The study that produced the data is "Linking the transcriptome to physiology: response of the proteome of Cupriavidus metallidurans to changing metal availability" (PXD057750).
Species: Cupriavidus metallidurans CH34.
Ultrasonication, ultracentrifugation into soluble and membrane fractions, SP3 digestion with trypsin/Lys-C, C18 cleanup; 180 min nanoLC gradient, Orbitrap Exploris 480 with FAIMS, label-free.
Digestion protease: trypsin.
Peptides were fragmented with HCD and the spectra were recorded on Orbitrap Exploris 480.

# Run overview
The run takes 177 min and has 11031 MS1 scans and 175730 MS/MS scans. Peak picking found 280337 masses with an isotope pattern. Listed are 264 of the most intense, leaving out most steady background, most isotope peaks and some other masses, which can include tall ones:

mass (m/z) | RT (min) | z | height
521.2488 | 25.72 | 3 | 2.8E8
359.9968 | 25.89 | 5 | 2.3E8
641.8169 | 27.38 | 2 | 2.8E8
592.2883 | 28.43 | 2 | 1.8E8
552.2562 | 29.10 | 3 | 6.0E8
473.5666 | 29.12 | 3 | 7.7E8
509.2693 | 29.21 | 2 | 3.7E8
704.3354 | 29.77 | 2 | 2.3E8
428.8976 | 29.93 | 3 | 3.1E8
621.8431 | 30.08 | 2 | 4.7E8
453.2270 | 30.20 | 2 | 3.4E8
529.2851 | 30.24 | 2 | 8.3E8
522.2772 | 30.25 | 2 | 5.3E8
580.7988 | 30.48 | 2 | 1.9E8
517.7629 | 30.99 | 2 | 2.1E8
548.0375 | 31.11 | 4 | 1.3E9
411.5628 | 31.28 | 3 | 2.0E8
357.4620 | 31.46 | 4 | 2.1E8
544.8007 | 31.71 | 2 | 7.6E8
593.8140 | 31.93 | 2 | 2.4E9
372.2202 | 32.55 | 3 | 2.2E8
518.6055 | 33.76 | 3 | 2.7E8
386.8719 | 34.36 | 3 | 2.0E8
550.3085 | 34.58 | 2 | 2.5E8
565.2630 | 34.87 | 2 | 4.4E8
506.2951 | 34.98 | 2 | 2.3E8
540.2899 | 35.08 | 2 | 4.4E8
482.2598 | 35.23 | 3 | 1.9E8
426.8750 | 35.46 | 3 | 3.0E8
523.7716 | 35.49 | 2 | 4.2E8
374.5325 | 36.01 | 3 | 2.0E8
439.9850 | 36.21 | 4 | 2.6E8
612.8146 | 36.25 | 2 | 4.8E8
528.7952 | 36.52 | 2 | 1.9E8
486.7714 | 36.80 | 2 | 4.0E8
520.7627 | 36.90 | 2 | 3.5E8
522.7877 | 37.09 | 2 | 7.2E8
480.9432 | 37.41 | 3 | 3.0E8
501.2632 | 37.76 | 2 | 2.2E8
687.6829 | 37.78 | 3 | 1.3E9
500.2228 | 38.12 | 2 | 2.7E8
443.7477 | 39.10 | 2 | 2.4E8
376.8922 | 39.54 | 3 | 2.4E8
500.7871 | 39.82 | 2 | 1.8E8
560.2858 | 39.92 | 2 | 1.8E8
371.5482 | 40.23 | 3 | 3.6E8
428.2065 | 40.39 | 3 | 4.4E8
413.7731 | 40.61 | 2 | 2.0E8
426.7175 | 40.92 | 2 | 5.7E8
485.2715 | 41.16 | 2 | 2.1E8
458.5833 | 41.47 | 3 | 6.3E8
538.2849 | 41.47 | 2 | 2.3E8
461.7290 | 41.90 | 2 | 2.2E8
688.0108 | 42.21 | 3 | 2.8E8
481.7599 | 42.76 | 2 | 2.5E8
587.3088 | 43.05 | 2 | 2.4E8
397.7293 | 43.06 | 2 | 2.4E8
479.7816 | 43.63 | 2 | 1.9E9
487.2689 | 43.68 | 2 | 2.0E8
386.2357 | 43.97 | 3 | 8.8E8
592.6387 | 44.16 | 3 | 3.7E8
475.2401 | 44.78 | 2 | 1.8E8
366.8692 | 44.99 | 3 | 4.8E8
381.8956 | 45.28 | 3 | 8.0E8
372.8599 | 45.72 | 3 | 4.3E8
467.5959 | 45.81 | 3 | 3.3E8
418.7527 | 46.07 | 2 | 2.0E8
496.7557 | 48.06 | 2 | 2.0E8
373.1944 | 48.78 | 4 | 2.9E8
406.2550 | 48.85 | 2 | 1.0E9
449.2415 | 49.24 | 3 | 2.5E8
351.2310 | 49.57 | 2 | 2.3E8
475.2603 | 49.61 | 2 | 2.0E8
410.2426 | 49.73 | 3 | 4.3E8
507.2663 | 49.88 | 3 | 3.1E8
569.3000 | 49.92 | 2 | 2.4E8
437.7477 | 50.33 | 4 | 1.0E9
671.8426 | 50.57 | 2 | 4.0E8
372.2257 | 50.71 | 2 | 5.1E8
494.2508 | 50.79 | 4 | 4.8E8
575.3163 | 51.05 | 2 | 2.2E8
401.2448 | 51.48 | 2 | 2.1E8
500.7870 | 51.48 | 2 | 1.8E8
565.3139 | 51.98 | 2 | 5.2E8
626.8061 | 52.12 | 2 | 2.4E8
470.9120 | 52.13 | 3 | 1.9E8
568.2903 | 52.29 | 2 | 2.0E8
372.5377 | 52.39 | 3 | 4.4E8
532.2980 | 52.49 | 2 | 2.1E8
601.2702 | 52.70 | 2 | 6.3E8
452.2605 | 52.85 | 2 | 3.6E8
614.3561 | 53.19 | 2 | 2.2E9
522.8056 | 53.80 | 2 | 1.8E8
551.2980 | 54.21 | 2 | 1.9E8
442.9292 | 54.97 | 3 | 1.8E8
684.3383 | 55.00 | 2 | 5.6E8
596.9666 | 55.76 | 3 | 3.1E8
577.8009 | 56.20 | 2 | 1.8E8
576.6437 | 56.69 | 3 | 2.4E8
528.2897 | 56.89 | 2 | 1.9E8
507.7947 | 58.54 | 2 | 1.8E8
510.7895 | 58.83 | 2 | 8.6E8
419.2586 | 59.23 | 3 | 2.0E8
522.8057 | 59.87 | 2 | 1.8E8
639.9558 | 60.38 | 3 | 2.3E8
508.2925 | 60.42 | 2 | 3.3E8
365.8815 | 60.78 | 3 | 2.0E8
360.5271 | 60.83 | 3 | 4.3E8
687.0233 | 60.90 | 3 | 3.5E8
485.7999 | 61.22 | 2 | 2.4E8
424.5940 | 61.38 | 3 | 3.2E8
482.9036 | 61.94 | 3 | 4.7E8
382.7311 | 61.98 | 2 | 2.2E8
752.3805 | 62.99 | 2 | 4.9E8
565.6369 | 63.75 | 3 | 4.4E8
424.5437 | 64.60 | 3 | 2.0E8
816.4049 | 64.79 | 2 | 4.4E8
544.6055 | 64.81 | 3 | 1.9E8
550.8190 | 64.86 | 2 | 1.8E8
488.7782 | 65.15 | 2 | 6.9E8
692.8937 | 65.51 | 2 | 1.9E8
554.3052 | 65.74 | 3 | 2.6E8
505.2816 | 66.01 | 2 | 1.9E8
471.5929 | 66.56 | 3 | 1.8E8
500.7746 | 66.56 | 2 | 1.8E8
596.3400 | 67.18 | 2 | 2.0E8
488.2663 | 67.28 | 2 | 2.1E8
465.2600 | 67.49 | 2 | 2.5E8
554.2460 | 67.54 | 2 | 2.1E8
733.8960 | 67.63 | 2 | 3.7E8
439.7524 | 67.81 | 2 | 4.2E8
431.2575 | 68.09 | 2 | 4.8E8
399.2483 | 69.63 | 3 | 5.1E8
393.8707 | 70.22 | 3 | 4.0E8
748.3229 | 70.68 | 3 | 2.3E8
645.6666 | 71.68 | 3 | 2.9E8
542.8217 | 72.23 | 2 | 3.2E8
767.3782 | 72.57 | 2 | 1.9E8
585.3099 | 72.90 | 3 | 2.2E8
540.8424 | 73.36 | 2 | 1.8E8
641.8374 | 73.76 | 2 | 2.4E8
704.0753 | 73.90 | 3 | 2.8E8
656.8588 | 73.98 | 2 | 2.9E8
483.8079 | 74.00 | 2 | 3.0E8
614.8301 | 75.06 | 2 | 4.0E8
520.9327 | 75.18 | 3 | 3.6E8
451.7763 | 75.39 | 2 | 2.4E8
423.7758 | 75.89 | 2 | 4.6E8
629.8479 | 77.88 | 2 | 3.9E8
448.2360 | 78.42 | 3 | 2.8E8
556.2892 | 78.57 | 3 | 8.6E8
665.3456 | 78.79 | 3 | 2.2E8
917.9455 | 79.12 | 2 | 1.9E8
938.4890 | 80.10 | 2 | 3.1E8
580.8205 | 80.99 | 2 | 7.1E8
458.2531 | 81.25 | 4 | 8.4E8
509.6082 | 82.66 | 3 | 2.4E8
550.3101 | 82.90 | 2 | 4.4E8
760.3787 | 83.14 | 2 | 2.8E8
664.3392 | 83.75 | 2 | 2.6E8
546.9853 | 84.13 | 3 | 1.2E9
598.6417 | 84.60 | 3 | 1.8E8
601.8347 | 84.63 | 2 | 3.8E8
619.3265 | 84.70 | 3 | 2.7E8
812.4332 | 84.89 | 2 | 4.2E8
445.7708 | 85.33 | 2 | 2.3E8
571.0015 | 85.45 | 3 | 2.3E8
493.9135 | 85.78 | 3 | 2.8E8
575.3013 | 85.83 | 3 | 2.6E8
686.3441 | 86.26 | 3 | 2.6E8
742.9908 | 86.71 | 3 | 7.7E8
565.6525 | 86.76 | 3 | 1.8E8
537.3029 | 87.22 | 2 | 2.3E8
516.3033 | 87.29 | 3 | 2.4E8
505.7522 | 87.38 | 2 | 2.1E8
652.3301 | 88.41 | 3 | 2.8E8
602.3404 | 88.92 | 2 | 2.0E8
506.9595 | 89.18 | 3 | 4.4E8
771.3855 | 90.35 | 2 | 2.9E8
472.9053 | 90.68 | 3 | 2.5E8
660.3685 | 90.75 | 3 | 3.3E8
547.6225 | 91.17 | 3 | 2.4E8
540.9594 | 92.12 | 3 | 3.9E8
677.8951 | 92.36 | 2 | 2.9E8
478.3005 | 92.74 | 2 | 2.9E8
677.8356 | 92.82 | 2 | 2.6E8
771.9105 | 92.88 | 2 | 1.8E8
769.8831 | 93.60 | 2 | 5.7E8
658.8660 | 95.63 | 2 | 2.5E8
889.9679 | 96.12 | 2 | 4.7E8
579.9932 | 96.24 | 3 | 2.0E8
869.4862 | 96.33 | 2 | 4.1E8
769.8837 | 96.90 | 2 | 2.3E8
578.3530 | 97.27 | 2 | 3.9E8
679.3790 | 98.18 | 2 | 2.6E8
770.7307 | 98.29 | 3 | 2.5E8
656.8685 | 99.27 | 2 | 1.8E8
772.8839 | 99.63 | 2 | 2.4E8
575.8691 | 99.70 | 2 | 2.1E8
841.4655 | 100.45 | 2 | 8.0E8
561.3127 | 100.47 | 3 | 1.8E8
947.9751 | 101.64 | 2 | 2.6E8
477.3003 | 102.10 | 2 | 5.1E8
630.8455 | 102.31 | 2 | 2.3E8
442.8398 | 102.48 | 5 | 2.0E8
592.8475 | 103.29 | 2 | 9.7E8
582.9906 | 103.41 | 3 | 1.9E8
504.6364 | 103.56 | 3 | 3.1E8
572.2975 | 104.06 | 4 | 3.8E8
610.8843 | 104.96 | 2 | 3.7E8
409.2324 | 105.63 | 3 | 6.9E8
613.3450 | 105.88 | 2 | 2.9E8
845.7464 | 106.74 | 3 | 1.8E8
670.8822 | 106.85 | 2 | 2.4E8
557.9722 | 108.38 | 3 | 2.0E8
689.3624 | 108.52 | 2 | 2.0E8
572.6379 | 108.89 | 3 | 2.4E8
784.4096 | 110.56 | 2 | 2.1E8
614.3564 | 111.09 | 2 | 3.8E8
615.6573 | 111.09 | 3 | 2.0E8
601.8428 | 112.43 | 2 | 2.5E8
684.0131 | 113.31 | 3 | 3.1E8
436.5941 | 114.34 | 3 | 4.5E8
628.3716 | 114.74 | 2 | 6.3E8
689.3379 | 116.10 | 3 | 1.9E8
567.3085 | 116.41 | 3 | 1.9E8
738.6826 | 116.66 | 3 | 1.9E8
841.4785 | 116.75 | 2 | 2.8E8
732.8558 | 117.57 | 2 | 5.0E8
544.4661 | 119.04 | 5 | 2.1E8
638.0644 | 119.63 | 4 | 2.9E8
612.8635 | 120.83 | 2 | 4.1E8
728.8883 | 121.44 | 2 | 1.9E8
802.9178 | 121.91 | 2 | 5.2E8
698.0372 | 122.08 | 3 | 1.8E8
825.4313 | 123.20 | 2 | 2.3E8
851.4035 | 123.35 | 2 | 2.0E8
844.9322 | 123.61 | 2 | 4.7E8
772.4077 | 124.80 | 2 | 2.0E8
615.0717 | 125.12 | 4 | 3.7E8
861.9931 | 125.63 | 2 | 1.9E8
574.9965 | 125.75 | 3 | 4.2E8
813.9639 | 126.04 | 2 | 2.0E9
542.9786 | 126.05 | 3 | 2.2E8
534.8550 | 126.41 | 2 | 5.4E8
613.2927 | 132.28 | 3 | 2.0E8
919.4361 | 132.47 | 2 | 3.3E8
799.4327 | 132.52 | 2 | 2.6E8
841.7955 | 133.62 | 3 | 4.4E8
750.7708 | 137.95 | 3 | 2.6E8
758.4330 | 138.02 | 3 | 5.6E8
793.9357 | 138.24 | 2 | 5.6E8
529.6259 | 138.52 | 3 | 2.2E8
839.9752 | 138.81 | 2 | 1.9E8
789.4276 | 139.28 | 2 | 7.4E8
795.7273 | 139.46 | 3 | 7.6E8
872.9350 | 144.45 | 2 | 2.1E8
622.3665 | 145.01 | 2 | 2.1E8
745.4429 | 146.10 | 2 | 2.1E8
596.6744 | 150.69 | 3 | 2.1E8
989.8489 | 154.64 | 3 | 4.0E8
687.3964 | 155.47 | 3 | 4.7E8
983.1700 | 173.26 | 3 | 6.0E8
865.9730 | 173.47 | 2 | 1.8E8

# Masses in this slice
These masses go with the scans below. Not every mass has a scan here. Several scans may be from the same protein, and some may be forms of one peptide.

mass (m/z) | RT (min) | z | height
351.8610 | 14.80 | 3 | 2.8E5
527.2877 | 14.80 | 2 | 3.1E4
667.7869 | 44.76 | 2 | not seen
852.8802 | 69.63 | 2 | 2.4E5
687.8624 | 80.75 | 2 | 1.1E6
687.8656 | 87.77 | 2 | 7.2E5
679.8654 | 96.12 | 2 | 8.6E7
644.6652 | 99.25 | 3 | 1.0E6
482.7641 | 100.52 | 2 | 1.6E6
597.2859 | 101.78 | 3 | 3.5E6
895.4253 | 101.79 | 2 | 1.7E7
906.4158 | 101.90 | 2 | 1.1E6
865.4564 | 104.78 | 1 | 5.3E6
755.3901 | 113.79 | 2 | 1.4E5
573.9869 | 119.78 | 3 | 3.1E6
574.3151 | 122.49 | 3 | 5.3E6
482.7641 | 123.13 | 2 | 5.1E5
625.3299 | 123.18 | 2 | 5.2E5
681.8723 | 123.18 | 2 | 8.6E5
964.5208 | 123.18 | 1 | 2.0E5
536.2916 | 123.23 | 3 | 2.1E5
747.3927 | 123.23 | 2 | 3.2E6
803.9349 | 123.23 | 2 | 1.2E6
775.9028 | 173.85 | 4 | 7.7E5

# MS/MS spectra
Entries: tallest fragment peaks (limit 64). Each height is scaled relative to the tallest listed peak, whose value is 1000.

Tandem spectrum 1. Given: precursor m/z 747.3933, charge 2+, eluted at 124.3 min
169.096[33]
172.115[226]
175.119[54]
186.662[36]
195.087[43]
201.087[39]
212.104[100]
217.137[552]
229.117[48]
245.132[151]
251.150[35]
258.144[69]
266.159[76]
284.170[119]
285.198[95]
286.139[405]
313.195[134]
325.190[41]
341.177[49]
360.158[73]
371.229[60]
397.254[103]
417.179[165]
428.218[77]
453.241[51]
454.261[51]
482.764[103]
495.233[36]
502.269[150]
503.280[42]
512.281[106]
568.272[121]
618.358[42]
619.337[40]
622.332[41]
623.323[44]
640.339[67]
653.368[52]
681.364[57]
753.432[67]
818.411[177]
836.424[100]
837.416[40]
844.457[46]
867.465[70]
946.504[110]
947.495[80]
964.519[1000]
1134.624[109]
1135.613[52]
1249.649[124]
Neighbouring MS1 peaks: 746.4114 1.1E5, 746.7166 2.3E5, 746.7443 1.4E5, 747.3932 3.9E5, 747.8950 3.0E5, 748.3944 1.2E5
Fragment assignments: 284.170 (y2+ +HK); 397.254 (y3+ +L); 512.281 (y4+ +D); 640.339 (y5+ +Q); 867.465 (y7+ +NL); 964.519 (y8+ +P); 482.764 (y8++); 1134.624 (y10+ +GL); 1249.649 (y11+ +D); 245.132 (b2+ +ML); 360.158 (b3+ +D); 417.179 (b4+ +G); 266.159 (y2-H2O+); 622.332 (y5-H2O+); 946.504 (y8-H2O+); 947.495 (y8-NH3+); 836.424 (b8-H2O+); 837.416 (b8-NH3+); 217.137 (a2+); 212.104 (internal PN); 229.117 (internal LD); 251.150 (internal LH); 286.139 (internal LDG); 453.241 (internal PNLQ); 568.272 (internal PNLQD)
Rank 1: MLDGLPNLQDLHK - confident
Protein: Bacterioferritin (bfr, Q1LRU2)

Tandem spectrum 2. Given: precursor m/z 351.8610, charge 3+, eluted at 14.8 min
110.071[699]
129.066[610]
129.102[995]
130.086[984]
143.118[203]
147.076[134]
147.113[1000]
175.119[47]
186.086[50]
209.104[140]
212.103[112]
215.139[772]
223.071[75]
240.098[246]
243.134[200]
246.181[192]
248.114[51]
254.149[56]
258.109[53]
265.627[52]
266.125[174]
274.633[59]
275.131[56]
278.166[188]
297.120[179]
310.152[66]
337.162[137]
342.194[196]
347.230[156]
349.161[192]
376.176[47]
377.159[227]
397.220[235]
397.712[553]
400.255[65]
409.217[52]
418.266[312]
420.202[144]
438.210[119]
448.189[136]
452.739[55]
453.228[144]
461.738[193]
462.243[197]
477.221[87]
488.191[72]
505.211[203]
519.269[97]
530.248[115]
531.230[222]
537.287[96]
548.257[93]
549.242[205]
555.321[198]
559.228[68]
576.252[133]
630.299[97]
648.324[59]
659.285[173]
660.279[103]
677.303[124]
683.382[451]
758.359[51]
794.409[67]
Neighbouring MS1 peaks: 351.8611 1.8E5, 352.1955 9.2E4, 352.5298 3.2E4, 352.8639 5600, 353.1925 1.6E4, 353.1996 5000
Fragment assignments: 147.113 (y1+ +K); 246.181 (y2+ +V); 347.230 (y3+ +T); 418.266 (y4+ +A); 555.321 (y5+ +H); 278.166 (y5++); 683.382 (y7+ +GA); 342.194 (y7++); 243.134 (b2+ +LE); 129.102 (y1-H2O+); 130.086 (y1-NH3+); 400.255 (y4-H2O+); 794.409 (y8-NH3+); 397.220 (y8-H2O++); 397.712 (y8-NH3++); 461.738 (y9-H2O++); 215.139 (a2+); 129.066 (internal GA); 186.086 (internal QG); 209.104 (internal AH); 240.098 (internal EQ-H2O); 258.109 (internal EQ); 266.125 (internal GAH); 310.152 (internal HAT); 337.162 (internal GAHA); 409.217 (internal HATV); 110.071 (immonium H); 462.243 (y9-H2O++ iso1)
Rank 1: LEQGAHATVK - confident
Protein: Bacterioferritin (bfr, Q1LRU2)

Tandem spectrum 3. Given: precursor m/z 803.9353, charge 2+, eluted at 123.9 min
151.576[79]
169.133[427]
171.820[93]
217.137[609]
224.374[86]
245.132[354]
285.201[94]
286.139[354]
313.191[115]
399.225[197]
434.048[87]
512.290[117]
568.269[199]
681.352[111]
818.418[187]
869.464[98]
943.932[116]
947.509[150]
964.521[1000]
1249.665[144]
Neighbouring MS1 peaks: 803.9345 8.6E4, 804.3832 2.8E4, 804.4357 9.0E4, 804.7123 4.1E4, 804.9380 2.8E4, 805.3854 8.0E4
Compared with scan 1, the neutral mass is about 113.08 Da heavier. The two peak together, so the shorter may have broken off the longer in the ion source. Shared peaks include that scan's y4+, y8+ and y11+.
Fragment assignments: 512.290 (y4+); 964.521 (y8+); 1249.665 (y11+ +DGL); 245.132 (b2+ +LM); 947.509 (y8-NH3+); 217.137 (a2+); 286.139 (internal LDG); 399.225 (internal LDGL); 568.269 (internal PNLQD); 681.352 (internal PNLQDL)
Rank 1: LMLDGLPNLQDLHK - probable
Protein: Bacterioferritin (bfr, Q1LRU2)

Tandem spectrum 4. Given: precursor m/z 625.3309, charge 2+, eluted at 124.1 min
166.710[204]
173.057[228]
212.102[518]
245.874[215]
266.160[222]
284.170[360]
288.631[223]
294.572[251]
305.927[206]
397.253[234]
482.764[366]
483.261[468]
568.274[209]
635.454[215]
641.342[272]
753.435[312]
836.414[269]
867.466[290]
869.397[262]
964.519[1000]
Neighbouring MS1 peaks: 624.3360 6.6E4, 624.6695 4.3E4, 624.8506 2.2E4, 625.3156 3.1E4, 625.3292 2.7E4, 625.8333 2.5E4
Relative to scan 1, this peptide measures about 244.12 Da lighter. Recurring here: that scan's y2+, y3+, y7+, y8+ and y8++. Moved by the same mass: that scan's b4+ to 173.057 (b2+ here).
Fragment assignments: 284.170 (y2+ +HK); 397.253 (y3+ +L); 753.435 (y6+ +LQD); 867.466 (y7+ +N); 964.519 (y8+ +P); 482.764 (y8++); 173.057 (b2+ +DG); 266.160 (y2-H2O+); 212.102 (internal PN); 568.274 (internal PNLQD)
Rank 1: DGLPNLQDLHK - confident
Protein: Bacterioferritin (bfr, Q1LRU2)

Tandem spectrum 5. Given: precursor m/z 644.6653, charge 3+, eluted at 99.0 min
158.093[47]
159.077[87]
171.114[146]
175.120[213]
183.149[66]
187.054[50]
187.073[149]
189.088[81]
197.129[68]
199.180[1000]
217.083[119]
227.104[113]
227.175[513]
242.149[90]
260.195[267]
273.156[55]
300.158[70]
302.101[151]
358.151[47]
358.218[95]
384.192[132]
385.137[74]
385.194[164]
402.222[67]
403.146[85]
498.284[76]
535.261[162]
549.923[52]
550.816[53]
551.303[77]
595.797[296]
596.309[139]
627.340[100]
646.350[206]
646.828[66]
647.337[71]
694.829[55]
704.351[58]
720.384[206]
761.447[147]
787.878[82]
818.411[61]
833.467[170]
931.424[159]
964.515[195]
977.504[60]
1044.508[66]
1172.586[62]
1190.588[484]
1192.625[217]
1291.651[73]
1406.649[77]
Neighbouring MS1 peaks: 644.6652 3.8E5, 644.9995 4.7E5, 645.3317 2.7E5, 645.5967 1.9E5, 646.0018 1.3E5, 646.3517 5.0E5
Fragment assignments: 260.195 (y2+ +LK); 535.261 (y4+ +C[Carbamidomethyl]D); 720.384 (y5+ +K[Carbamidomethyl]); 833.467 (y6+ +L); 1190.588 (y9+ +PEM); 595.797 (y9++); 1291.651 (y10+ +T); 1406.649 (y11+ +D); 227.175 (b2+ +LL); 1172.586 (y9-H2O+); 694.829 (y11-H2O++); 787.878 (y13-H2O++); 199.180 (a2+); 159.077 (internal GE-CO); 171.114 (internal LG); 187.073 (internal GE); 189.088 (internal DT-CO); 217.083 (internal DT); 227.104 (internal PE); 300.158 (internal LGE); 403.146 (internal GEDT)
Rank 1: LLLGEDTPEMLK[Carbamidomethyl]C[Carbamidomethyl]DLK - likely
Protein: Bacterioferritin (bfr, Q1LRU2), if the peptide is right

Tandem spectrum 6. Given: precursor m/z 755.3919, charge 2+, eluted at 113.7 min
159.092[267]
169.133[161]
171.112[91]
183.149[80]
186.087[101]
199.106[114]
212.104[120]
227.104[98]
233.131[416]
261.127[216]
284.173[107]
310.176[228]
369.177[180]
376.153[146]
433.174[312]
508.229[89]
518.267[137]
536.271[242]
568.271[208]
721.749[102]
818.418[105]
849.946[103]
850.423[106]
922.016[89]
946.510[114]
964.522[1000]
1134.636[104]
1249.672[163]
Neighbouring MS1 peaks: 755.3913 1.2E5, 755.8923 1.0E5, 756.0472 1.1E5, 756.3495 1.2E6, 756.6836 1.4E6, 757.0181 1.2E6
Relative to scan 1, this peptide measures about 16.00 Da heavier. The peaks in common include scan 1's y2+, y8+, y10+ and y11+. Shifted by that mass: scan 1's b2+ to 261.127, b3+ to 376.153, b4+ to 433.174.
Fragment assignments: 284.173 (y2+ +HK); 964.522 (y8+); 1134.636 (y10+ +GL); 1249.672 (y11+ +D); 261.127 (b2+ +M[Oxidation]L); 376.153 (b3+ +D); 433.174 (b4+ +G); 946.510 (y8-H2O+); 369.177 (b4-CH4SO+); 233.131 (a2+); 171.112 (internal GL); 212.104 (internal PN); 568.271 (internal PNLQD)
Rank 1: M[Oxidation]LDGLPNLQDLHK - likely
Protein: Bacterioferritin (bfr, Q1LRU2), if the peptide is right

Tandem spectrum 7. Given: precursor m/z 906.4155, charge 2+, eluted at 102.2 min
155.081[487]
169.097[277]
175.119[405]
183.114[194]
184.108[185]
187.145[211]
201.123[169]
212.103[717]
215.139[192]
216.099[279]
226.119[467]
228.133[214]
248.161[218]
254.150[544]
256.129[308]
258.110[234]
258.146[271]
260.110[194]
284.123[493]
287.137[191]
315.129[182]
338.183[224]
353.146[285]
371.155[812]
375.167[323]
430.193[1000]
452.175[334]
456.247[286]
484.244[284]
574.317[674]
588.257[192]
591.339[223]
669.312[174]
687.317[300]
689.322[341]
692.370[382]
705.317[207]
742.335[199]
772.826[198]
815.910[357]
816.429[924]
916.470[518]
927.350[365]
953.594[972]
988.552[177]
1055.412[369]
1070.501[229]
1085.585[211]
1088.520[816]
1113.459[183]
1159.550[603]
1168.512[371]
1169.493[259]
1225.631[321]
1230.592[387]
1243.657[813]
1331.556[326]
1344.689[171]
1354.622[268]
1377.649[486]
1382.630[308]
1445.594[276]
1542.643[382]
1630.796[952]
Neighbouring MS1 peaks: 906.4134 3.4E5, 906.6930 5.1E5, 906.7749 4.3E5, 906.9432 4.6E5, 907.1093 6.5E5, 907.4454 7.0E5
Fragment assignments: 430.193 (y4+); 927.350 (y8+); 1055.412 (y9+ +Q); 1168.512 (y10+ +L); 1331.556 (y11+ +Y); 1445.594 (y12+ +N); 1542.643 (y13+ +P); 1382.630 (b12+); 258.110 (y2-H2O+); 315.129 (y3-H2O+)
Rank 1: VGLPNYLQSQMEPGEQ plus a sodium ion in place of a proton (+21.982 Da), site not determined - possible
Protein: Bacterioferritin (bfr, Q1LRU2), if the peptide is right

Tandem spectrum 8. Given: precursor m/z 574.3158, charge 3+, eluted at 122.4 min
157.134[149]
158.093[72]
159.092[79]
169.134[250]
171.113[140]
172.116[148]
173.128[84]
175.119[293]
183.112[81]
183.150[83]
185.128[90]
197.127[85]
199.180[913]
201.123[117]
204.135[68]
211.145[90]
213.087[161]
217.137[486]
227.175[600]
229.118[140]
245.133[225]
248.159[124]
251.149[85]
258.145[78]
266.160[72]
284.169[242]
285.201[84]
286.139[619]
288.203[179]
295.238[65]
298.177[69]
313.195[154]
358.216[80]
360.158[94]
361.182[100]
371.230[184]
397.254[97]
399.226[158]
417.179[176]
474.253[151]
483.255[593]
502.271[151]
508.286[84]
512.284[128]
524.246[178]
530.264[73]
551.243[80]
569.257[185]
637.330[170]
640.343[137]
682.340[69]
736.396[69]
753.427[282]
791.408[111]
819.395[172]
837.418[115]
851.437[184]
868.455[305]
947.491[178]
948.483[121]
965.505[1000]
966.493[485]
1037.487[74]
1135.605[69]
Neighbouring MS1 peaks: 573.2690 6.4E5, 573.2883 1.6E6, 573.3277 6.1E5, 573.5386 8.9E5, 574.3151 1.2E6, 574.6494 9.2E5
Compared with scan 1, the neutral mass is about 227.15 Da heavier. Recurring here: scan 1's y2+, y3+, y4+ and y5+.
Fragment assignments: 284.169 (y2+ +HK); 397.254 (y3+ +L); 512.284 (y4+ +D); 640.343 (y5+ +Q); 753.427 (y6+ +L); 868.455 (y7+ +N[Deamidated]); 965.505 (y8+ +P); 483.255 (y8++); 1135.605 (y10+ +GL); 227.175 (b2+ +IL); 358.216 (b3+ +M); 266.160 (y2-H2O+); 736.396 (y6-NH3+); 851.437 (y7-NH3+); 947.491 (y8-H2O+); 948.483 (y8-NH3+); 474.253 (y8-H2O++); 199.180 (a2+); 171.113 (internal GL); 183.150 (internal LP-CO); 201.123 (internal LD-CO); 211.145 (internal LP); 213.087 (internal PN[Deamidated]); 217.137 (internal LM-CO); 229.118 (internal LD); 245.133 (internal LM); 251.149 (internal LH); 286.139 (internal LDG); 360.158 (internal MLD); 399.226 (internal LDGL); 417.179 (internal MLDG); 569.257 (internal PN[Deamidated]LQD); 682.340 (internal PN[Deamidated]LQDL)
Rank 1: ILMLDGLPN[Deamidated]LQDLHK - confident
Protein: Bacterioferritin (bfr, Q1LRU2)

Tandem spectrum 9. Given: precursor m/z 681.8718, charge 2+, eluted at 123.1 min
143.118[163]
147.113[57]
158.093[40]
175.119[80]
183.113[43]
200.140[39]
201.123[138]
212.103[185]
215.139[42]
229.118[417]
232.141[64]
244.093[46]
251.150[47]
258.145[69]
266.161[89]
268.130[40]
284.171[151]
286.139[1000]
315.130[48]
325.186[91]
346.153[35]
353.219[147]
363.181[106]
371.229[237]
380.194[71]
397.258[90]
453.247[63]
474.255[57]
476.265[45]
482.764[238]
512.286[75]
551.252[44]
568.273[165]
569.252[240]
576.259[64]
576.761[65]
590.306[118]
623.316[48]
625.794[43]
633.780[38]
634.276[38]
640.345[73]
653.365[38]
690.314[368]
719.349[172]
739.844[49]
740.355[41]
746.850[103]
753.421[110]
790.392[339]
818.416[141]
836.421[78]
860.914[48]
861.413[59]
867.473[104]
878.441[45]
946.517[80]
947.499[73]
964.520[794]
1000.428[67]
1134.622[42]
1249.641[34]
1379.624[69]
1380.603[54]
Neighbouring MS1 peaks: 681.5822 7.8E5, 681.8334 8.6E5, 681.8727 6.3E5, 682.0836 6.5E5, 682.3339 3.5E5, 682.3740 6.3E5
Relative to scan 4, this peptide measures about 113.08 Da heavier. The two peak together, so the shorter may have broken off the longer in the ion source. The peaks in common include scan 4's y2+, y3+, y6+, y7+, y8+ and y8++. Shifted by that mass: scan 4's b2+ to 286.139 (b3+ here).
Fragment assignments: 147.113 (y1+ +K); 284.171 (y2+ +H); 397.258 (y3+ +L); 512.286 (y4+ +D); 640.345 (y5+ +Q); 753.421 (y6+ +L); 867.473 (y7+ +N); 964.520 (y8+ +P); 482.764 (y8++); 1134.622 (y10+ +GL); 1249.641 (y11+ +D); 229.118 (b2+ +LD); 286.139 (b3+ +G); 266.161 (y2-H2O+); 623.316 (y5-NH3+); 946.517 (y8-H2O+); 947.499 (y8-NH3+); 474.255 (y8-NH3++); 268.130 (b3-H2O+); 201.123 (a2+); 258.145 (a3+); 212.103 (internal PN); 244.093 (internal QD); 251.150 (internal LH); 325.186 (internal LPN); 453.247 (internal PNLQ); 568.273 (internal PNLQD)
Rank 1: LDGLPNLQDLHK - confident
Protein: Bacterioferritin (bfr, Q1LRU2)

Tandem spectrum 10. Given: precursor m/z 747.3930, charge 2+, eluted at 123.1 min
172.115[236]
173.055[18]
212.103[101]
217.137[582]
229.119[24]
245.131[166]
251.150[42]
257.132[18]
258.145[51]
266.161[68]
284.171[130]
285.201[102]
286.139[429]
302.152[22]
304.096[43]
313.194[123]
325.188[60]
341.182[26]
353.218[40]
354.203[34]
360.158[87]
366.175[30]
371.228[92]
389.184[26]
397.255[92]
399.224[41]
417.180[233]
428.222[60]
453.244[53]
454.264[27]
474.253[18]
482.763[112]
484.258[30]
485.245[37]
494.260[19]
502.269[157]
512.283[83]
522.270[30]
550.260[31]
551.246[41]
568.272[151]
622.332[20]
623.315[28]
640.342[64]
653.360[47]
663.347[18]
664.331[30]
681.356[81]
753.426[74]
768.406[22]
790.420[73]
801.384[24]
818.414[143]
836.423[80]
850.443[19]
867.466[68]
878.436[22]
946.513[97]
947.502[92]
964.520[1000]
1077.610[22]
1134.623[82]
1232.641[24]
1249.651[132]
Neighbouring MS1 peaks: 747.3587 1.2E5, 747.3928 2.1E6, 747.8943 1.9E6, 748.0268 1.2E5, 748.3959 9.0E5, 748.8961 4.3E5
Same precursor as scan 1. Shared peaks include that scan's y3+, y4+, y5+, y7+, y8+, y8++, y10+ and y11+.
Fragment assignments: 284.171 (y2+ +HK); 397.255 (y3+ +L); 512.283 (y4+ +D); 640.342 (y5+ +Q); 753.426 (y6+ +L); 867.466 (y7+ +N); 964.520 (y8+ +P); 482.763 (y8++); 1077.610 (y9+ +L); 1134.623 (y10+ +G); 1249.651 (y11+ +D); 245.131 (b2+ +ML); 360.158 (b3+ +D); 417.180 (b4+ +G); 266.161 (y2-H2O+); 622.332 (y5-H2O+); 623.315 (y5-NH3+); 850.443 (y7-NH3+); 946.513 (y8-H2O+); 947.502 (y8-NH3+); 474.253 (y8-NH3++); 217.137 (a2+); 389.184 (a4+); 173.055 (internal DG); 212.103 (internal PN); 229.119 (internal LD); 251.150 (internal LH); 286.139 (internal LDG); 325.188 (internal LPN); 366.175 (internal DLH); 399.224 (internal LDGL); 453.244 (internal PNLQ); 568.272 (internal PNLQD); 681.356 (internal PNLQDL)
Rank 1: MLDGLPNLQDLHK - confident
Protein: Bacterioferritin (bfr, Q1LRU2)

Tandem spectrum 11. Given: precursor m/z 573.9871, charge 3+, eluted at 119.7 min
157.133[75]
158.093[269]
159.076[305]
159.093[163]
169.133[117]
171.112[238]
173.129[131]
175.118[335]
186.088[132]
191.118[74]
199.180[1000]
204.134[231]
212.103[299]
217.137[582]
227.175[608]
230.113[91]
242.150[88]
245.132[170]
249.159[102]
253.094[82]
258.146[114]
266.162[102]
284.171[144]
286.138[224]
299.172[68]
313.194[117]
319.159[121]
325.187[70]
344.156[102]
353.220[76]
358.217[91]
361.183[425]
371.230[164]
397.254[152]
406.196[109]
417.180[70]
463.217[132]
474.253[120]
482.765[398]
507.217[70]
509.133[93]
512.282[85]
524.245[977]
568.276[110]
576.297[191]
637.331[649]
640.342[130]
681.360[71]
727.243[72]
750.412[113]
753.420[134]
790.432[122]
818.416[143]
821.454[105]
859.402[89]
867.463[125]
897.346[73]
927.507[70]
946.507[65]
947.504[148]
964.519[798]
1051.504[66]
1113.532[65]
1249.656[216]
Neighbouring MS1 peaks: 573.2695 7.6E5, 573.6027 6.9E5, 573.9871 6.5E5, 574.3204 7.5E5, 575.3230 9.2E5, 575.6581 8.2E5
Compared with scan 8, the neutral mass is about 0.99 Da lighter. Shared peaks include scan 8's b2+, b3+, y2+, y3+, y4+, y5+ and y6+. Moved by the same mass, divided by the ion's charge: that scan's y7+ to 867.463, y8+ to 964.519, y8++ to 482.765.
Fragment assignments: 284.171 (y2+ +HK); 397.254 (y3+ +L); 512.282 (y4+ +D); 640.342 (y5+ +Q); 753.420 (y6+ +L); 867.463 (y7+ +N); 964.519 (y8+ +P); 482.765 (y8++); 1249.656 (y11+ +DGL); 227.175 (b2+ +IL); 358.217 (b3+ +M); 266.162 (y2-H2O+); 946.507 (y8-H2O+); 947.504 (y8-NH3+); 474.253 (y8-NH3++); 199.180 (a2+); 286.138 (internal LDG); 325.187 (internal LPN); 417.180 (internal MLDG); 568.276 (internal PNLQD); 681.360 (internal PNLQDL)
Rank 1: ILMLDGLPNLQDLHK - confident
Protein: Bacterioferritin (bfr, Q1LRU2)

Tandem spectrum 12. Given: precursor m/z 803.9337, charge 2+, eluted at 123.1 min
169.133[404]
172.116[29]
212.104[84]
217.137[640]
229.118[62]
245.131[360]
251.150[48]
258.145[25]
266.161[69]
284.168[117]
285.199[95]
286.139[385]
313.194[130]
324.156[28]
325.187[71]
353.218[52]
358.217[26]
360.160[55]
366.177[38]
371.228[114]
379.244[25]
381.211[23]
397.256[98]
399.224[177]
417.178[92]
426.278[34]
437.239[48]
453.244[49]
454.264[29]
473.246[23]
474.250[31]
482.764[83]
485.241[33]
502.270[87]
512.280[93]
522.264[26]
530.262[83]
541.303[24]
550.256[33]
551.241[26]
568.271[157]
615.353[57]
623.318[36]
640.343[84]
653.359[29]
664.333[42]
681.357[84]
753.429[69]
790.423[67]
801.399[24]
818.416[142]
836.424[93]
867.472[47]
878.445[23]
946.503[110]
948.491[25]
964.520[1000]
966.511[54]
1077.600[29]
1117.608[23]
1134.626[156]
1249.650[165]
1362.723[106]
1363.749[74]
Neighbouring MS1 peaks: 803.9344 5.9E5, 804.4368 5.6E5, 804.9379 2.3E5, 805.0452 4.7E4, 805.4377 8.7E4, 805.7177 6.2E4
The same precursor as scan 3. Shared peaks include that scan's b2+, y4+, y8+ and y11+.
Fragment assignments: 284.168 (y2+ +HK); 397.256 (y3+ +L); 512.280 (y4+ +D); 640.343 (y5+ +Q); 753.429 (y6+ +L); 867.472 (y7+ +N); 964.520 (y8+ +P); 482.764 (y8++); 1077.600 (y9+ +L); 1134.626 (y10+ +G); 1249.650 (y11+ +D); 1362.723 (y12+ +L); 245.131 (b2+ +LM); 358.217 (b3+ +L); 473.246 (b4+ +D); 530.262 (b5+ +G); 266.161 (y2-H2O+); 379.244 (y3-H2O+); 623.318 (y5-NH3+); 946.503 (y8-H2O+); 474.250 (y8-NH3++); 1117.608 (y10-NH3+); 836.424 (b8-H2O+); 217.137 (a2+); 502.270 (a5+); 212.104 (internal PN); 229.118 (internal LD); 251.150 (internal LH); 286.139 (internal LDG); 325.187 (internal LPN); 360.160 (internal MLD); 366.177 (internal DLH); 399.224 (internal LDGL); 417.178 (internal MLDG); 453.244 (internal PNLQ); 568.271 (internal PNLQD); 681.357 (internal PNLQDL)
Rank 1: LMLDGLPNLQDLHK - confident
Protein: Bacterioferritin (bfr, Q1LRU2)

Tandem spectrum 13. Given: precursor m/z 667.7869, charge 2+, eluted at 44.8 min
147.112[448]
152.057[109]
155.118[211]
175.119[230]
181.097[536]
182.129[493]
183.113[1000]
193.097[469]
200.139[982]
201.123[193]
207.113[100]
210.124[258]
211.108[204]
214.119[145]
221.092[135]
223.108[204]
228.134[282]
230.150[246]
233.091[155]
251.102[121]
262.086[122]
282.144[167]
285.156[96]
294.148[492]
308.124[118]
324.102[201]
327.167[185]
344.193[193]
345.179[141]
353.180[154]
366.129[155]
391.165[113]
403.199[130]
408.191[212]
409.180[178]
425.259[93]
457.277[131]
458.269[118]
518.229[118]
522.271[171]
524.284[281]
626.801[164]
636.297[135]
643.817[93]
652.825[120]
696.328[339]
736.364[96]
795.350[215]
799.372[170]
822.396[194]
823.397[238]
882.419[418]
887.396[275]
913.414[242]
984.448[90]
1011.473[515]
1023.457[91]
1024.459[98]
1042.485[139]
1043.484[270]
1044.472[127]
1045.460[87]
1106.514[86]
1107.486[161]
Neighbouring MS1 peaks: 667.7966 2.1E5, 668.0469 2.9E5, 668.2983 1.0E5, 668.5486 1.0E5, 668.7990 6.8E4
Fragment assignments: 175.119 (y1+ +R); 524.284 (y4+ +YVS); 696.328 (y6+ +GD); 882.419 (y8+ +SV); 1011.473 (y9+ +E); 324.102 (b2+ +YC[Carbamidomethyl]); 344.193 (y3-NH3+)
Rank 1: YC[Carbamidomethyl]ESVGDYVSR - confident
Protein: Bacterioferritin (bfr, Q1LRU2)

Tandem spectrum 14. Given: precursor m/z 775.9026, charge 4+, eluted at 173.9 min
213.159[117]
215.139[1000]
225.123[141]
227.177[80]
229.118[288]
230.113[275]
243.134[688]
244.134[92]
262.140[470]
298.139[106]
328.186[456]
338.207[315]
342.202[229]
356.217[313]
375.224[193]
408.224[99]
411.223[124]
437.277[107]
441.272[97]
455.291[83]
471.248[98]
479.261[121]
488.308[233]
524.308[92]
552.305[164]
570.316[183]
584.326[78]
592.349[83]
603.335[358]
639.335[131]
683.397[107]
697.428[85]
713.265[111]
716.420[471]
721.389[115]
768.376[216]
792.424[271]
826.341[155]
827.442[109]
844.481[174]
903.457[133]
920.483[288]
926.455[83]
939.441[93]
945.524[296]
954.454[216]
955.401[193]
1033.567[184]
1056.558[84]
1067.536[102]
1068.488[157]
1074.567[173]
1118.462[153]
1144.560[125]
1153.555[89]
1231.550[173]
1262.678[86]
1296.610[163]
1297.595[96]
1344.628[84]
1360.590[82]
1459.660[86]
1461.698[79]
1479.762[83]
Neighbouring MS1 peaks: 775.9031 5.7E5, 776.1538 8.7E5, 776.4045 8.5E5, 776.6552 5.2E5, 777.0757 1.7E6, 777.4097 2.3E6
Fragment assignments: 262.140 (y2+ +DK); 375.224 (y3+ +I); 488.308 (y4+ +L); 603.335 (y5+ +D); 716.420 (y6+ +L); 844.481 (y7+ +Q); 945.524 (y8+ +T); 1074.567 (y9+ +E); 1479.762 (y12+ +EYL); 243.134 (b2+ +EI); 356.217 (b3+ +L); 455.291 (b4+ +V); 570.316 (b5+ +D); 683.397 (b6+ +I); 1056.558 (y9-H2O+); 225.123 (b2-H2O+); 338.207 (b3-H2O+); 437.277 (b4-H2O+); 552.305 (b5-H2O+); 215.139 (a2+); 213.159 (internal LV); 227.177 (internal IL); 229.118 (internal DI); 230.113 (internal TQ); 328.186 (internal LVD); 342.202 (internal DIL); 441.272 (internal ILVD)
Rank 1: EILVDILTDTEEHIEYLETQLDLIDK - confident
Protein: Bacterioferritin (bfr, Q1LRU2)

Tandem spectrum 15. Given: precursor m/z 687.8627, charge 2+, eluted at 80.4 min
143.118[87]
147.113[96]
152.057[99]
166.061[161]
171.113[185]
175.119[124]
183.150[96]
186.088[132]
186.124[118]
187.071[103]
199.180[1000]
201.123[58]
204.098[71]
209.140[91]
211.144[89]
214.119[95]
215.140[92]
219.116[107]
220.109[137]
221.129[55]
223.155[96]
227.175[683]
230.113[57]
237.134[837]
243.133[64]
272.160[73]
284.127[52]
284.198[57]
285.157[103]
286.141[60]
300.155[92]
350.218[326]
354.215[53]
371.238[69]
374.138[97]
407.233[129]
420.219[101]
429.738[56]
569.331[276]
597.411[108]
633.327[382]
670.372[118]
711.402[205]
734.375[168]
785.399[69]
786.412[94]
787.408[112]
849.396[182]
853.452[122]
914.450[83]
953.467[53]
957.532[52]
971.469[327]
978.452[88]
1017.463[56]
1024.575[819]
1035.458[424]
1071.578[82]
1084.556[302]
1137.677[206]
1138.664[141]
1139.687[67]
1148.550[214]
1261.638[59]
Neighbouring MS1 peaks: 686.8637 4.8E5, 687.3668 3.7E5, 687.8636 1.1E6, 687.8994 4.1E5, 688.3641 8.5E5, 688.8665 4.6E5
Fragment assignments: 147.113 (y1+ +K); 407.233 (y3+ +M[Oxidation]L); 633.327 (y5+ +PE); 734.375 (y6+ +T); 849.396 (y7+ +D); 978.452 (y8+ +E); 1035.458 (y9+ +G); 1148.550 (y10+ +L); 1261.638 (y11+ +L); 227.175 (b2+ +LL); 569.331 (y5-CH4SO+); 785.399 (y7-CH4SO+); 914.450 (y8-CH4SO+); 971.469 (y9-CH4SO+); 1017.463 (y9-H2O+); 1084.556 (y10-CH4SO+); 199.180 (a2+); 284.198 (internal LLG); 300.155 (internal LGE); 374.138 (internal PEM[Oxidation])
Rank 1: LLLGEDTPEM[Oxidation]LK - confident
Protein: Bacterioferritin (bfr, Q1LRU2)

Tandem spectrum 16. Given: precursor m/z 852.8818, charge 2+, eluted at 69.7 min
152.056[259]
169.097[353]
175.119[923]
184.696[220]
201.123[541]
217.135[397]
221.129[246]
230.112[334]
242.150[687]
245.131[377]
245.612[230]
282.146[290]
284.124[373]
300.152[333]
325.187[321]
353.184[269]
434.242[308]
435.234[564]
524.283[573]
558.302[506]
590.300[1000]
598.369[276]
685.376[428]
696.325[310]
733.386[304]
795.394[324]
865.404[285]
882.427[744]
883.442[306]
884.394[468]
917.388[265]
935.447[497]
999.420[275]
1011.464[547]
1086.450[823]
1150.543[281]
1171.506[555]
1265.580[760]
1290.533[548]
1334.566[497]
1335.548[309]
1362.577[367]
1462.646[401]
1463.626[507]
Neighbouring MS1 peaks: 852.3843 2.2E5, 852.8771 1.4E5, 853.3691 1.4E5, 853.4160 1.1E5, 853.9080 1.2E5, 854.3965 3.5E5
Compared with scan 13, this peptide measures about 370.19 Da heavier. Shared peaks include that scan's y1+, y4+, y6+, y8+ and y9+.
Fragment assignments: 175.119 (y1+ +R); 524.283 (y4+ +YVS); 696.325 (y6+ +GD); 795.394 (y7+ +V); 882.427 (y8+ +S); 1011.464 (y9+ +E); 1171.506 (y10+ +C[Carbamidomethyl]); 1334.566 (y11+ +Y); 300.152 (b3+ +EGI); 865.404 (y8-NH3+); 282.146 (b3-H2O+); 353.184 (b4-H2O+); 242.150 (internal GIA)
Rank 1: EGIAYC[Carbamidomethyl]ESVGDYVSR - confident
Protein: Bacterioferritin (bfr, Q1LRU2)

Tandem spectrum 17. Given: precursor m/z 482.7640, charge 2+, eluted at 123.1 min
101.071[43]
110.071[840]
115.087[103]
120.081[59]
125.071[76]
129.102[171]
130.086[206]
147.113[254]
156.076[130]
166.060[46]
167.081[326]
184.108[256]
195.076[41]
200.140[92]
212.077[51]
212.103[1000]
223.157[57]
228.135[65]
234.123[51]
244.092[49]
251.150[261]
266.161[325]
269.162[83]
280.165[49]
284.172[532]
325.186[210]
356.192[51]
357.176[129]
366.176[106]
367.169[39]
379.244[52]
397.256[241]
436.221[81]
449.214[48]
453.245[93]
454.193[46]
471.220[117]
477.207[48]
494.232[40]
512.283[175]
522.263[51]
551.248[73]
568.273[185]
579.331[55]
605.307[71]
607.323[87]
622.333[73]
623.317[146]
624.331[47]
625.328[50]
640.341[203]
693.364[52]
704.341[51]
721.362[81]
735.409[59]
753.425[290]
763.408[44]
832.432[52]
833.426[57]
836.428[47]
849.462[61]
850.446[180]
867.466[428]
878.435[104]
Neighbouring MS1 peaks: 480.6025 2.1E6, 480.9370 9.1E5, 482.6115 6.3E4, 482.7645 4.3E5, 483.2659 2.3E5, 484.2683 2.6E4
Relative to scan 4, the neutral mass is about 285.13 Da lighter. Recurring here: that scan's y2+, y3+, y6+ and y7+.
Fragment assignments: 147.113 (y1+ +K); 284.172 (y2+ +H); 397.256 (y3+ +L); 512.283 (y4+ +D); 640.341 (y5+ +Q); 753.425 (y6+ +L); 867.466 (y7+ +N); 212.103 (b2+ +PN); 325.186 (b3+ +L); 453.245 (b4+ +Q); 568.273 (b5+ +D); 129.102 (y1-H2O+); 130.086 (y1-NH3+); 266.161 (y2-H2O+); 379.244 (y3-H2O+); 622.333 (y5-H2O+); 623.317 (y5-NH3+); 735.409 (y6-H2O+); 849.462 (y7-H2O+); 850.446 (y7-NH3+); 195.076 (b2-NH3+); 436.221 (b4-NH3+); 551.248 (b5-NH3+); 184.108 (a2+); 200.140 (internal NL-CO); 223.157 (internal LH-CO); 228.135 (internal NL); 244.092 (internal QD); 251.150 (internal LH); 356.192 (internal NLQ); 357.176 (internal LQD); 366.176 (internal DLH); 471.220 (internal NLQD); 494.232 (internal QDLH); 101.071 (immonium Q); 110.071 (immonium H)
Rank 1: PNLQDLHK - confident
Protein: Bacterioferritin (bfr, Q1LRU2)

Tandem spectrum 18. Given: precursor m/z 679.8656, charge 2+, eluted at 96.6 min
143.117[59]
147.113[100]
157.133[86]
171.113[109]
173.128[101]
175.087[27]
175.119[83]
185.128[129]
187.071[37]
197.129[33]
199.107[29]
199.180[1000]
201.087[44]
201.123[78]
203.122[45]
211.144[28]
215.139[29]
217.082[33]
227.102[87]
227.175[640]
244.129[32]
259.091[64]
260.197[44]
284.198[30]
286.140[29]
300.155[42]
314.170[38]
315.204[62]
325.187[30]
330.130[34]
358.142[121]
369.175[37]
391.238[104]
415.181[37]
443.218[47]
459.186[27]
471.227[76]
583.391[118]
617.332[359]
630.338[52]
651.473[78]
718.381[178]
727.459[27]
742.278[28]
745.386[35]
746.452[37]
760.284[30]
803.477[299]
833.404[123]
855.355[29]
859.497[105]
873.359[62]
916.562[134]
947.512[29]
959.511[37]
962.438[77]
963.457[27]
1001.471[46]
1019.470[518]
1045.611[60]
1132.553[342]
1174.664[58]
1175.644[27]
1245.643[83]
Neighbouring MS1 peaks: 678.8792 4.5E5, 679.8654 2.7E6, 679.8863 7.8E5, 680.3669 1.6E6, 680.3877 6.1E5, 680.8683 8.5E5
Against scan 15, this peptide measures about 15.99 Da lighter. The peaks in common include that scan's b2+ and y1+. Moved by the same mass: scan 15's y3+ to 391.238, y5+ to 617.332, y6+ to 718.381, y7+ to 833.404, y9+ to 1019.470.
Fragment assignments: 147.113 (y1+ +K); 260.197 (y2+ +L); 391.238 (y3+ +M); 617.332 (y5+ +PE); 718.381 (y6+ +T); 833.404 (y7+ +D); 1019.470 (y9+ +GE); 1132.553 (y10+ +L); 1245.643 (y11+ +L); 227.175 (b2+ +LL); 199.180 (a2+); 143.117 (internal LG-CO); 171.113 (internal LG); 187.071 (internal GE); 199.107 (internal TP); 217.082 (internal DT); 227.102 (internal PE); 284.198 (internal LLG); 300.155 (internal LGE); 358.142 (internal PEM); 415.181 (internal LGED); 471.227 (internal PEML)
Rank 1: LLLGEDTPEMLK - confident
Protein: Bacterioferritin (bfr, Q1LRU2)

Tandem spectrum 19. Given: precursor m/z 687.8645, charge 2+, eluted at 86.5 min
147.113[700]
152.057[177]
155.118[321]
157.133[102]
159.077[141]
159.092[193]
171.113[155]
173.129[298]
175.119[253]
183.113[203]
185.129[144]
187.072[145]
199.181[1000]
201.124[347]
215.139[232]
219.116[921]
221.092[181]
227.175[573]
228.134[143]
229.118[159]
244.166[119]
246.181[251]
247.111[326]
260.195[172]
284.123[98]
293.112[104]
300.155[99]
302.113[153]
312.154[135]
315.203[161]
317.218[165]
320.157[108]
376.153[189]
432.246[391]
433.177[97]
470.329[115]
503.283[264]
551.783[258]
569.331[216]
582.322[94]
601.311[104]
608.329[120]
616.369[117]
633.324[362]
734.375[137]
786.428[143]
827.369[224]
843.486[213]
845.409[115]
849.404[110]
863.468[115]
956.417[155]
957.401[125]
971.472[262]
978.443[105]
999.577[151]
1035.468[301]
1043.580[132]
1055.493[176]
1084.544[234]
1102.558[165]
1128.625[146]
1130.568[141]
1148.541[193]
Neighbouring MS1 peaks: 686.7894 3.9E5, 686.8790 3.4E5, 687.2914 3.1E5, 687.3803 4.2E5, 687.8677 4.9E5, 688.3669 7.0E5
The same precursor as scan 15, but 6 min later. Recurring here: scan 15's b2+, y1+, y5+, y6+, y7+, y8+, y9+ and y10+.
Fragment assignments: 147.113 (y1+ +K); 260.195 (y2+ +L); 633.324 (y5+ +PEM[Oxidation]); 734.375 (y6+ +T); 849.404 (y7+ +D); 978.443 (y8+ +E); 1035.468 (y9+ +G); 1148.541 (y10+ +L); 227.175 (b2+ +LL); 569.331 (y5-CH4SO+); 971.472 (y9-CH4SO+); 1084.544 (y10-CH4SO+); 199.181 (a2+); 300.155 (internal LGE)
Rank 1: LLLGEDTPEM[Oxidation]LK - confident
Protein: Bacterioferritin (bfr, Q1LRU2)

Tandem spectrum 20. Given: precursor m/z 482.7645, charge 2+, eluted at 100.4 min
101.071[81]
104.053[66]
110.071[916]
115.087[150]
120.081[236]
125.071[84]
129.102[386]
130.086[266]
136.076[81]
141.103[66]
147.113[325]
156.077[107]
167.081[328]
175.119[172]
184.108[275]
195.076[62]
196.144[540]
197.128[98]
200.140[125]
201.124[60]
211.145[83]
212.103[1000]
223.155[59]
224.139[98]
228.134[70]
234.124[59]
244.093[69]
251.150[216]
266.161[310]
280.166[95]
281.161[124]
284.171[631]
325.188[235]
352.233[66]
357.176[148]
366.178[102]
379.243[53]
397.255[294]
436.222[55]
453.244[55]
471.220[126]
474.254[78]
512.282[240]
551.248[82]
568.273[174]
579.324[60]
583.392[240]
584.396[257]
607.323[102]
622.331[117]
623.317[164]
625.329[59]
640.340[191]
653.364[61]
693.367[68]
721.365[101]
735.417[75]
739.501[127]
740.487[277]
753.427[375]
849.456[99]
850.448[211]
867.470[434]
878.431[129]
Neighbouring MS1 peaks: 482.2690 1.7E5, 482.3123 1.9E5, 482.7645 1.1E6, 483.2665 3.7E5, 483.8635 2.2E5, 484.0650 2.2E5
The same precursor as scan 17, but 23 min earlier. Shared peaks include that scan's b5+, y1+, y2+, y3+, y4+, y5+, y6+ and y7+.
Fragment assignments: 147.113 (y1+ +K); 284.171 (y2+ +H); 397.255 (y3+ +L); 512.282 (y4+ +D); 640.340 (y5+ +Q); 753.427 (y6+ +L); 867.470 (y7+ +N); 212.103 (b2+ +PN); 325.188 (b3+ +L); 453.244 (b4+ +Q); 568.273 (b5+ +D); 129.102 (y1-H2O+); 130.086 (y1-NH3+); 266.161 (y2-H2O+); 379.243 (y3-H2O+); 622.331 (y5-H2O+); 623.317 (y5-NH3+); 735.417 (y6-H2O+); 849.456 (y7-H2O+); 850.448 (y7-NH3+); 195.076 (b2-NH3+); 436.222 (b4-NH3+); 551.248 (b5-NH3+); 184.108 (a2+); 474.254 (precursor-NH3++); 200.140 (internal NL-CO); 223.155 (internal LH-CO); 228.134 (internal NL); 244.093 (internal QD); 251.150 (internal LH); 357.176 (internal LQD); 366.178 (internal DLH); 471.220 (internal NLQD); 101.071 (immonium Q); 110.071 (immonium H)
Rank 1: PNLQDLHK - confident
Protein: Bacterioferritin (bfr, Q1LRU2)

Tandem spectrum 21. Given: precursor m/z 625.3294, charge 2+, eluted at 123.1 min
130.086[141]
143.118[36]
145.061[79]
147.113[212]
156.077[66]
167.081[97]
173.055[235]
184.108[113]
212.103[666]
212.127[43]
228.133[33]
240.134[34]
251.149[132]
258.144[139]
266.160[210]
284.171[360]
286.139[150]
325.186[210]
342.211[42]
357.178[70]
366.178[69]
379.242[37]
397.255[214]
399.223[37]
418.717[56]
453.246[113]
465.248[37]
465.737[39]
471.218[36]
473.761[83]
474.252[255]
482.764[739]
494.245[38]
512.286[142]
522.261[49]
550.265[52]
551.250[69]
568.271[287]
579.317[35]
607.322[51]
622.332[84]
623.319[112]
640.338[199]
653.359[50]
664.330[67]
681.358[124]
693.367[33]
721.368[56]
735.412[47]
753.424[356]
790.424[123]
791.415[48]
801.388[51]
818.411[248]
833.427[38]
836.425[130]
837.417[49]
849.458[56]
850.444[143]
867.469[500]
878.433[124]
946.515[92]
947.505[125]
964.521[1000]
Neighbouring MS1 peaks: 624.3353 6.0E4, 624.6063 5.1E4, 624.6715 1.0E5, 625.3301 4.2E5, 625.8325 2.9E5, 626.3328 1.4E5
Same precursor as scan 4. Shared peaks include scan 4's b2+, y2+, y3+, y6+, y7+, y8+ and y8++.
Fragment assignments: 147.113 (y1+ +K); 284.171 (y2+ +H); 397.255 (y3+ +L); 512.286 (y4+ +D); 640.338 (y5+ +Q); 753.424 (y6+ +L); 867.469 (y7+ +N); 964.521 (y8+ +P); 482.764 (y8++); 173.055 (b2+ +DG); 286.139 (b3+ +L); 130.086 (y1-NH3+); 266.160 (y2-H2O+); 379.242 (y3-H2O+); 622.332 (y5-H2O+); 623.319 (y5-NH3+); 735.412 (y6-H2O+); 849.458 (y7-H2O+); 850.444 (y7-NH3+); 946.515 (y8-H2O+); 473.761 (y8-H2O++); 474.252 (y8-NH3++); 145.061 (a2+); 258.144 (a3+); 184.108 (internal PN-CO); 212.103 (internal PN); 228.133 (internal NL); 251.149 (internal LH); 325.186 (internal LPN); 357.178 (internal LQD); 366.178 (internal DLH); 453.246 (internal PNLQ); 471.218 (internal NLQD); 568.271 (internal PNLQD); 681.358 (internal PNLQDL)
Rank 1: DGLPNLQDLHK - confident
Protein: Bacterioferritin (bfr, Q1LRU2)

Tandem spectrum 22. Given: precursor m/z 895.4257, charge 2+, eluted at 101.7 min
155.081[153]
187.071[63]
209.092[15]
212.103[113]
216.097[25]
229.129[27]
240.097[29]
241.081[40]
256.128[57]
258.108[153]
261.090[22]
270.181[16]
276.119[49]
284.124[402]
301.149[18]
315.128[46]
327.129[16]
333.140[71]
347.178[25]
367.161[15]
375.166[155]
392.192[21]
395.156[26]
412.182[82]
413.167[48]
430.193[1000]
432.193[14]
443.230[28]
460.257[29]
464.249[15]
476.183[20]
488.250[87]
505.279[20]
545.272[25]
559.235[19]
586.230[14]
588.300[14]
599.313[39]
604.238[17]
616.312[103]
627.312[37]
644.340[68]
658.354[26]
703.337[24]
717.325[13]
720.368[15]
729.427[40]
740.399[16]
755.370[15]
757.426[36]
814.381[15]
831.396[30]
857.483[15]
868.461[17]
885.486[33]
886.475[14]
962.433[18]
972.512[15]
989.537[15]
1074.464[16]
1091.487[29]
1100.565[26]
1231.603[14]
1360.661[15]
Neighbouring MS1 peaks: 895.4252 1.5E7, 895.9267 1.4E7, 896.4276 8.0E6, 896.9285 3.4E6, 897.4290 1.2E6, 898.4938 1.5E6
Fragment assignments: 276.119 (y2+ +EQ); 333.140 (y3+ +G); 430.193 (y4+ +P); 559.235 (y5+ +E); 270.181 (b3+ +VGL); 644.340 (b6+ +PNY); 757.426 (b7+ +L); 885.486 (b8+ +Q); 972.512 (b9+ +S); 1100.565 (b10+ +Q); 1231.603 (b11+ +M); 1360.661 (b12+ +E); 258.108 (y2-H2O+); 315.128 (y3-H2O+); 412.182 (y4-H2O+); 413.167 (y4-NH3+); 464.249 (b5-NH3+); 627.312 (b6-NH3+); 740.399 (b7-NH3+); 868.461 (b8-NH3+); 729.427 (a7+); 857.483 (a8+); 155.081 (internal PG); 187.071 (internal GE); 212.103 (internal PN); 216.097 (internal QS); 261.090 (internal ME); 284.124 (internal EPG); 375.166 (internal PNY); 476.183 (internal SQME); 488.250 (internal LPNY); 616.312 (internal PNYLQ); 703.337 (internal PNYLQS)
Rank 1: VGLPNYLQSQMEPGEQ - confident
Protein: Bacterioferritin (bfr, Q1LRU2)

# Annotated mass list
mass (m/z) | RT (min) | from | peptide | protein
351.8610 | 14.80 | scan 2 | LEQGAHATVK | bfr
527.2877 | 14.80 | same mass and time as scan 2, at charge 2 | LEQGAHATVK | bfr
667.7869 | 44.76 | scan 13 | YC[Carbamidomethyl]ESVGDYVSR | bfr
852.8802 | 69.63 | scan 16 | EGIAYC[Carbamidomethyl]ESVGDYVSR | bfr
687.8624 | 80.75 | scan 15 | LLLGEDTPEM[Oxidation]LK | bfr
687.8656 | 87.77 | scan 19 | LLLGEDTPEM[Oxidation]LK | bfr
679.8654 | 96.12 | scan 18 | LLLGEDTPEMLK | bfr
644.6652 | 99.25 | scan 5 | LLLGEDTPEMLK[Carbamidomethyl]C[Carbamidomethyl]DLK (uncertain) | bfr, if the peptide is right
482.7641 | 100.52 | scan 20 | PNLQDLHK | bfr
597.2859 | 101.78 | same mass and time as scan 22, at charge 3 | VGLPNYLQSQMEPGEQ | bfr
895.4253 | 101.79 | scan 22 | VGLPNYLQSQMEPGEQ | bfr
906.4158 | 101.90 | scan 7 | VGLPNYLQSQMEPGEQ, carrying a sodium ion in place of a proton (+21.982 Da) at an undetermined site (only a guess) | bfr, if the peptide is right
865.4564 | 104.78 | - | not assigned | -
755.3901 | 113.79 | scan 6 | M[Oxidation]LDGLPNLQDLHK (uncertain) | bfr, if the peptide is right
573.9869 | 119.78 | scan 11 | ILMLDGLPNLQDLHK | bfr
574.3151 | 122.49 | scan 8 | ILMLDGLPN[Deamidated]LQDLHK | bfr
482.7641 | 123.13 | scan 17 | PNLQDLHK | bfr
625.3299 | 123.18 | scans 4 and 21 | DGLPNLQDLHK | bfr
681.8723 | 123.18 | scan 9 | LDGLPNLQDLHK | bfr
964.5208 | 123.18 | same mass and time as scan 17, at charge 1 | PNLQDLHK | bfr
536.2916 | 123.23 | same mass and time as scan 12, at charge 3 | LMLDGLPNLQDLHK | bfr
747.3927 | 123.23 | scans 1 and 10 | MLDGLPNLQDLHK | bfr
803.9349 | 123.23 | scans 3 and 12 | LMLDGLPNLQDLHK | bfr
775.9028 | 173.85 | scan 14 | EILVDILTDTEEHIEYLETQLDLIDK | bfr

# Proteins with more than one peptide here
- Scans 1, 2, 3, 4, 8, 9, 10, 11, 12, 13, 14, 15, 16, 17, 18, 19, 20, 21 and 22: 12 peptides of Bacterioferritin (bfr, Q1LRU2). These scans cover residues 62-88 and 93-159 of its 159 residues. Scans 5, 6 and 7 may belong here too.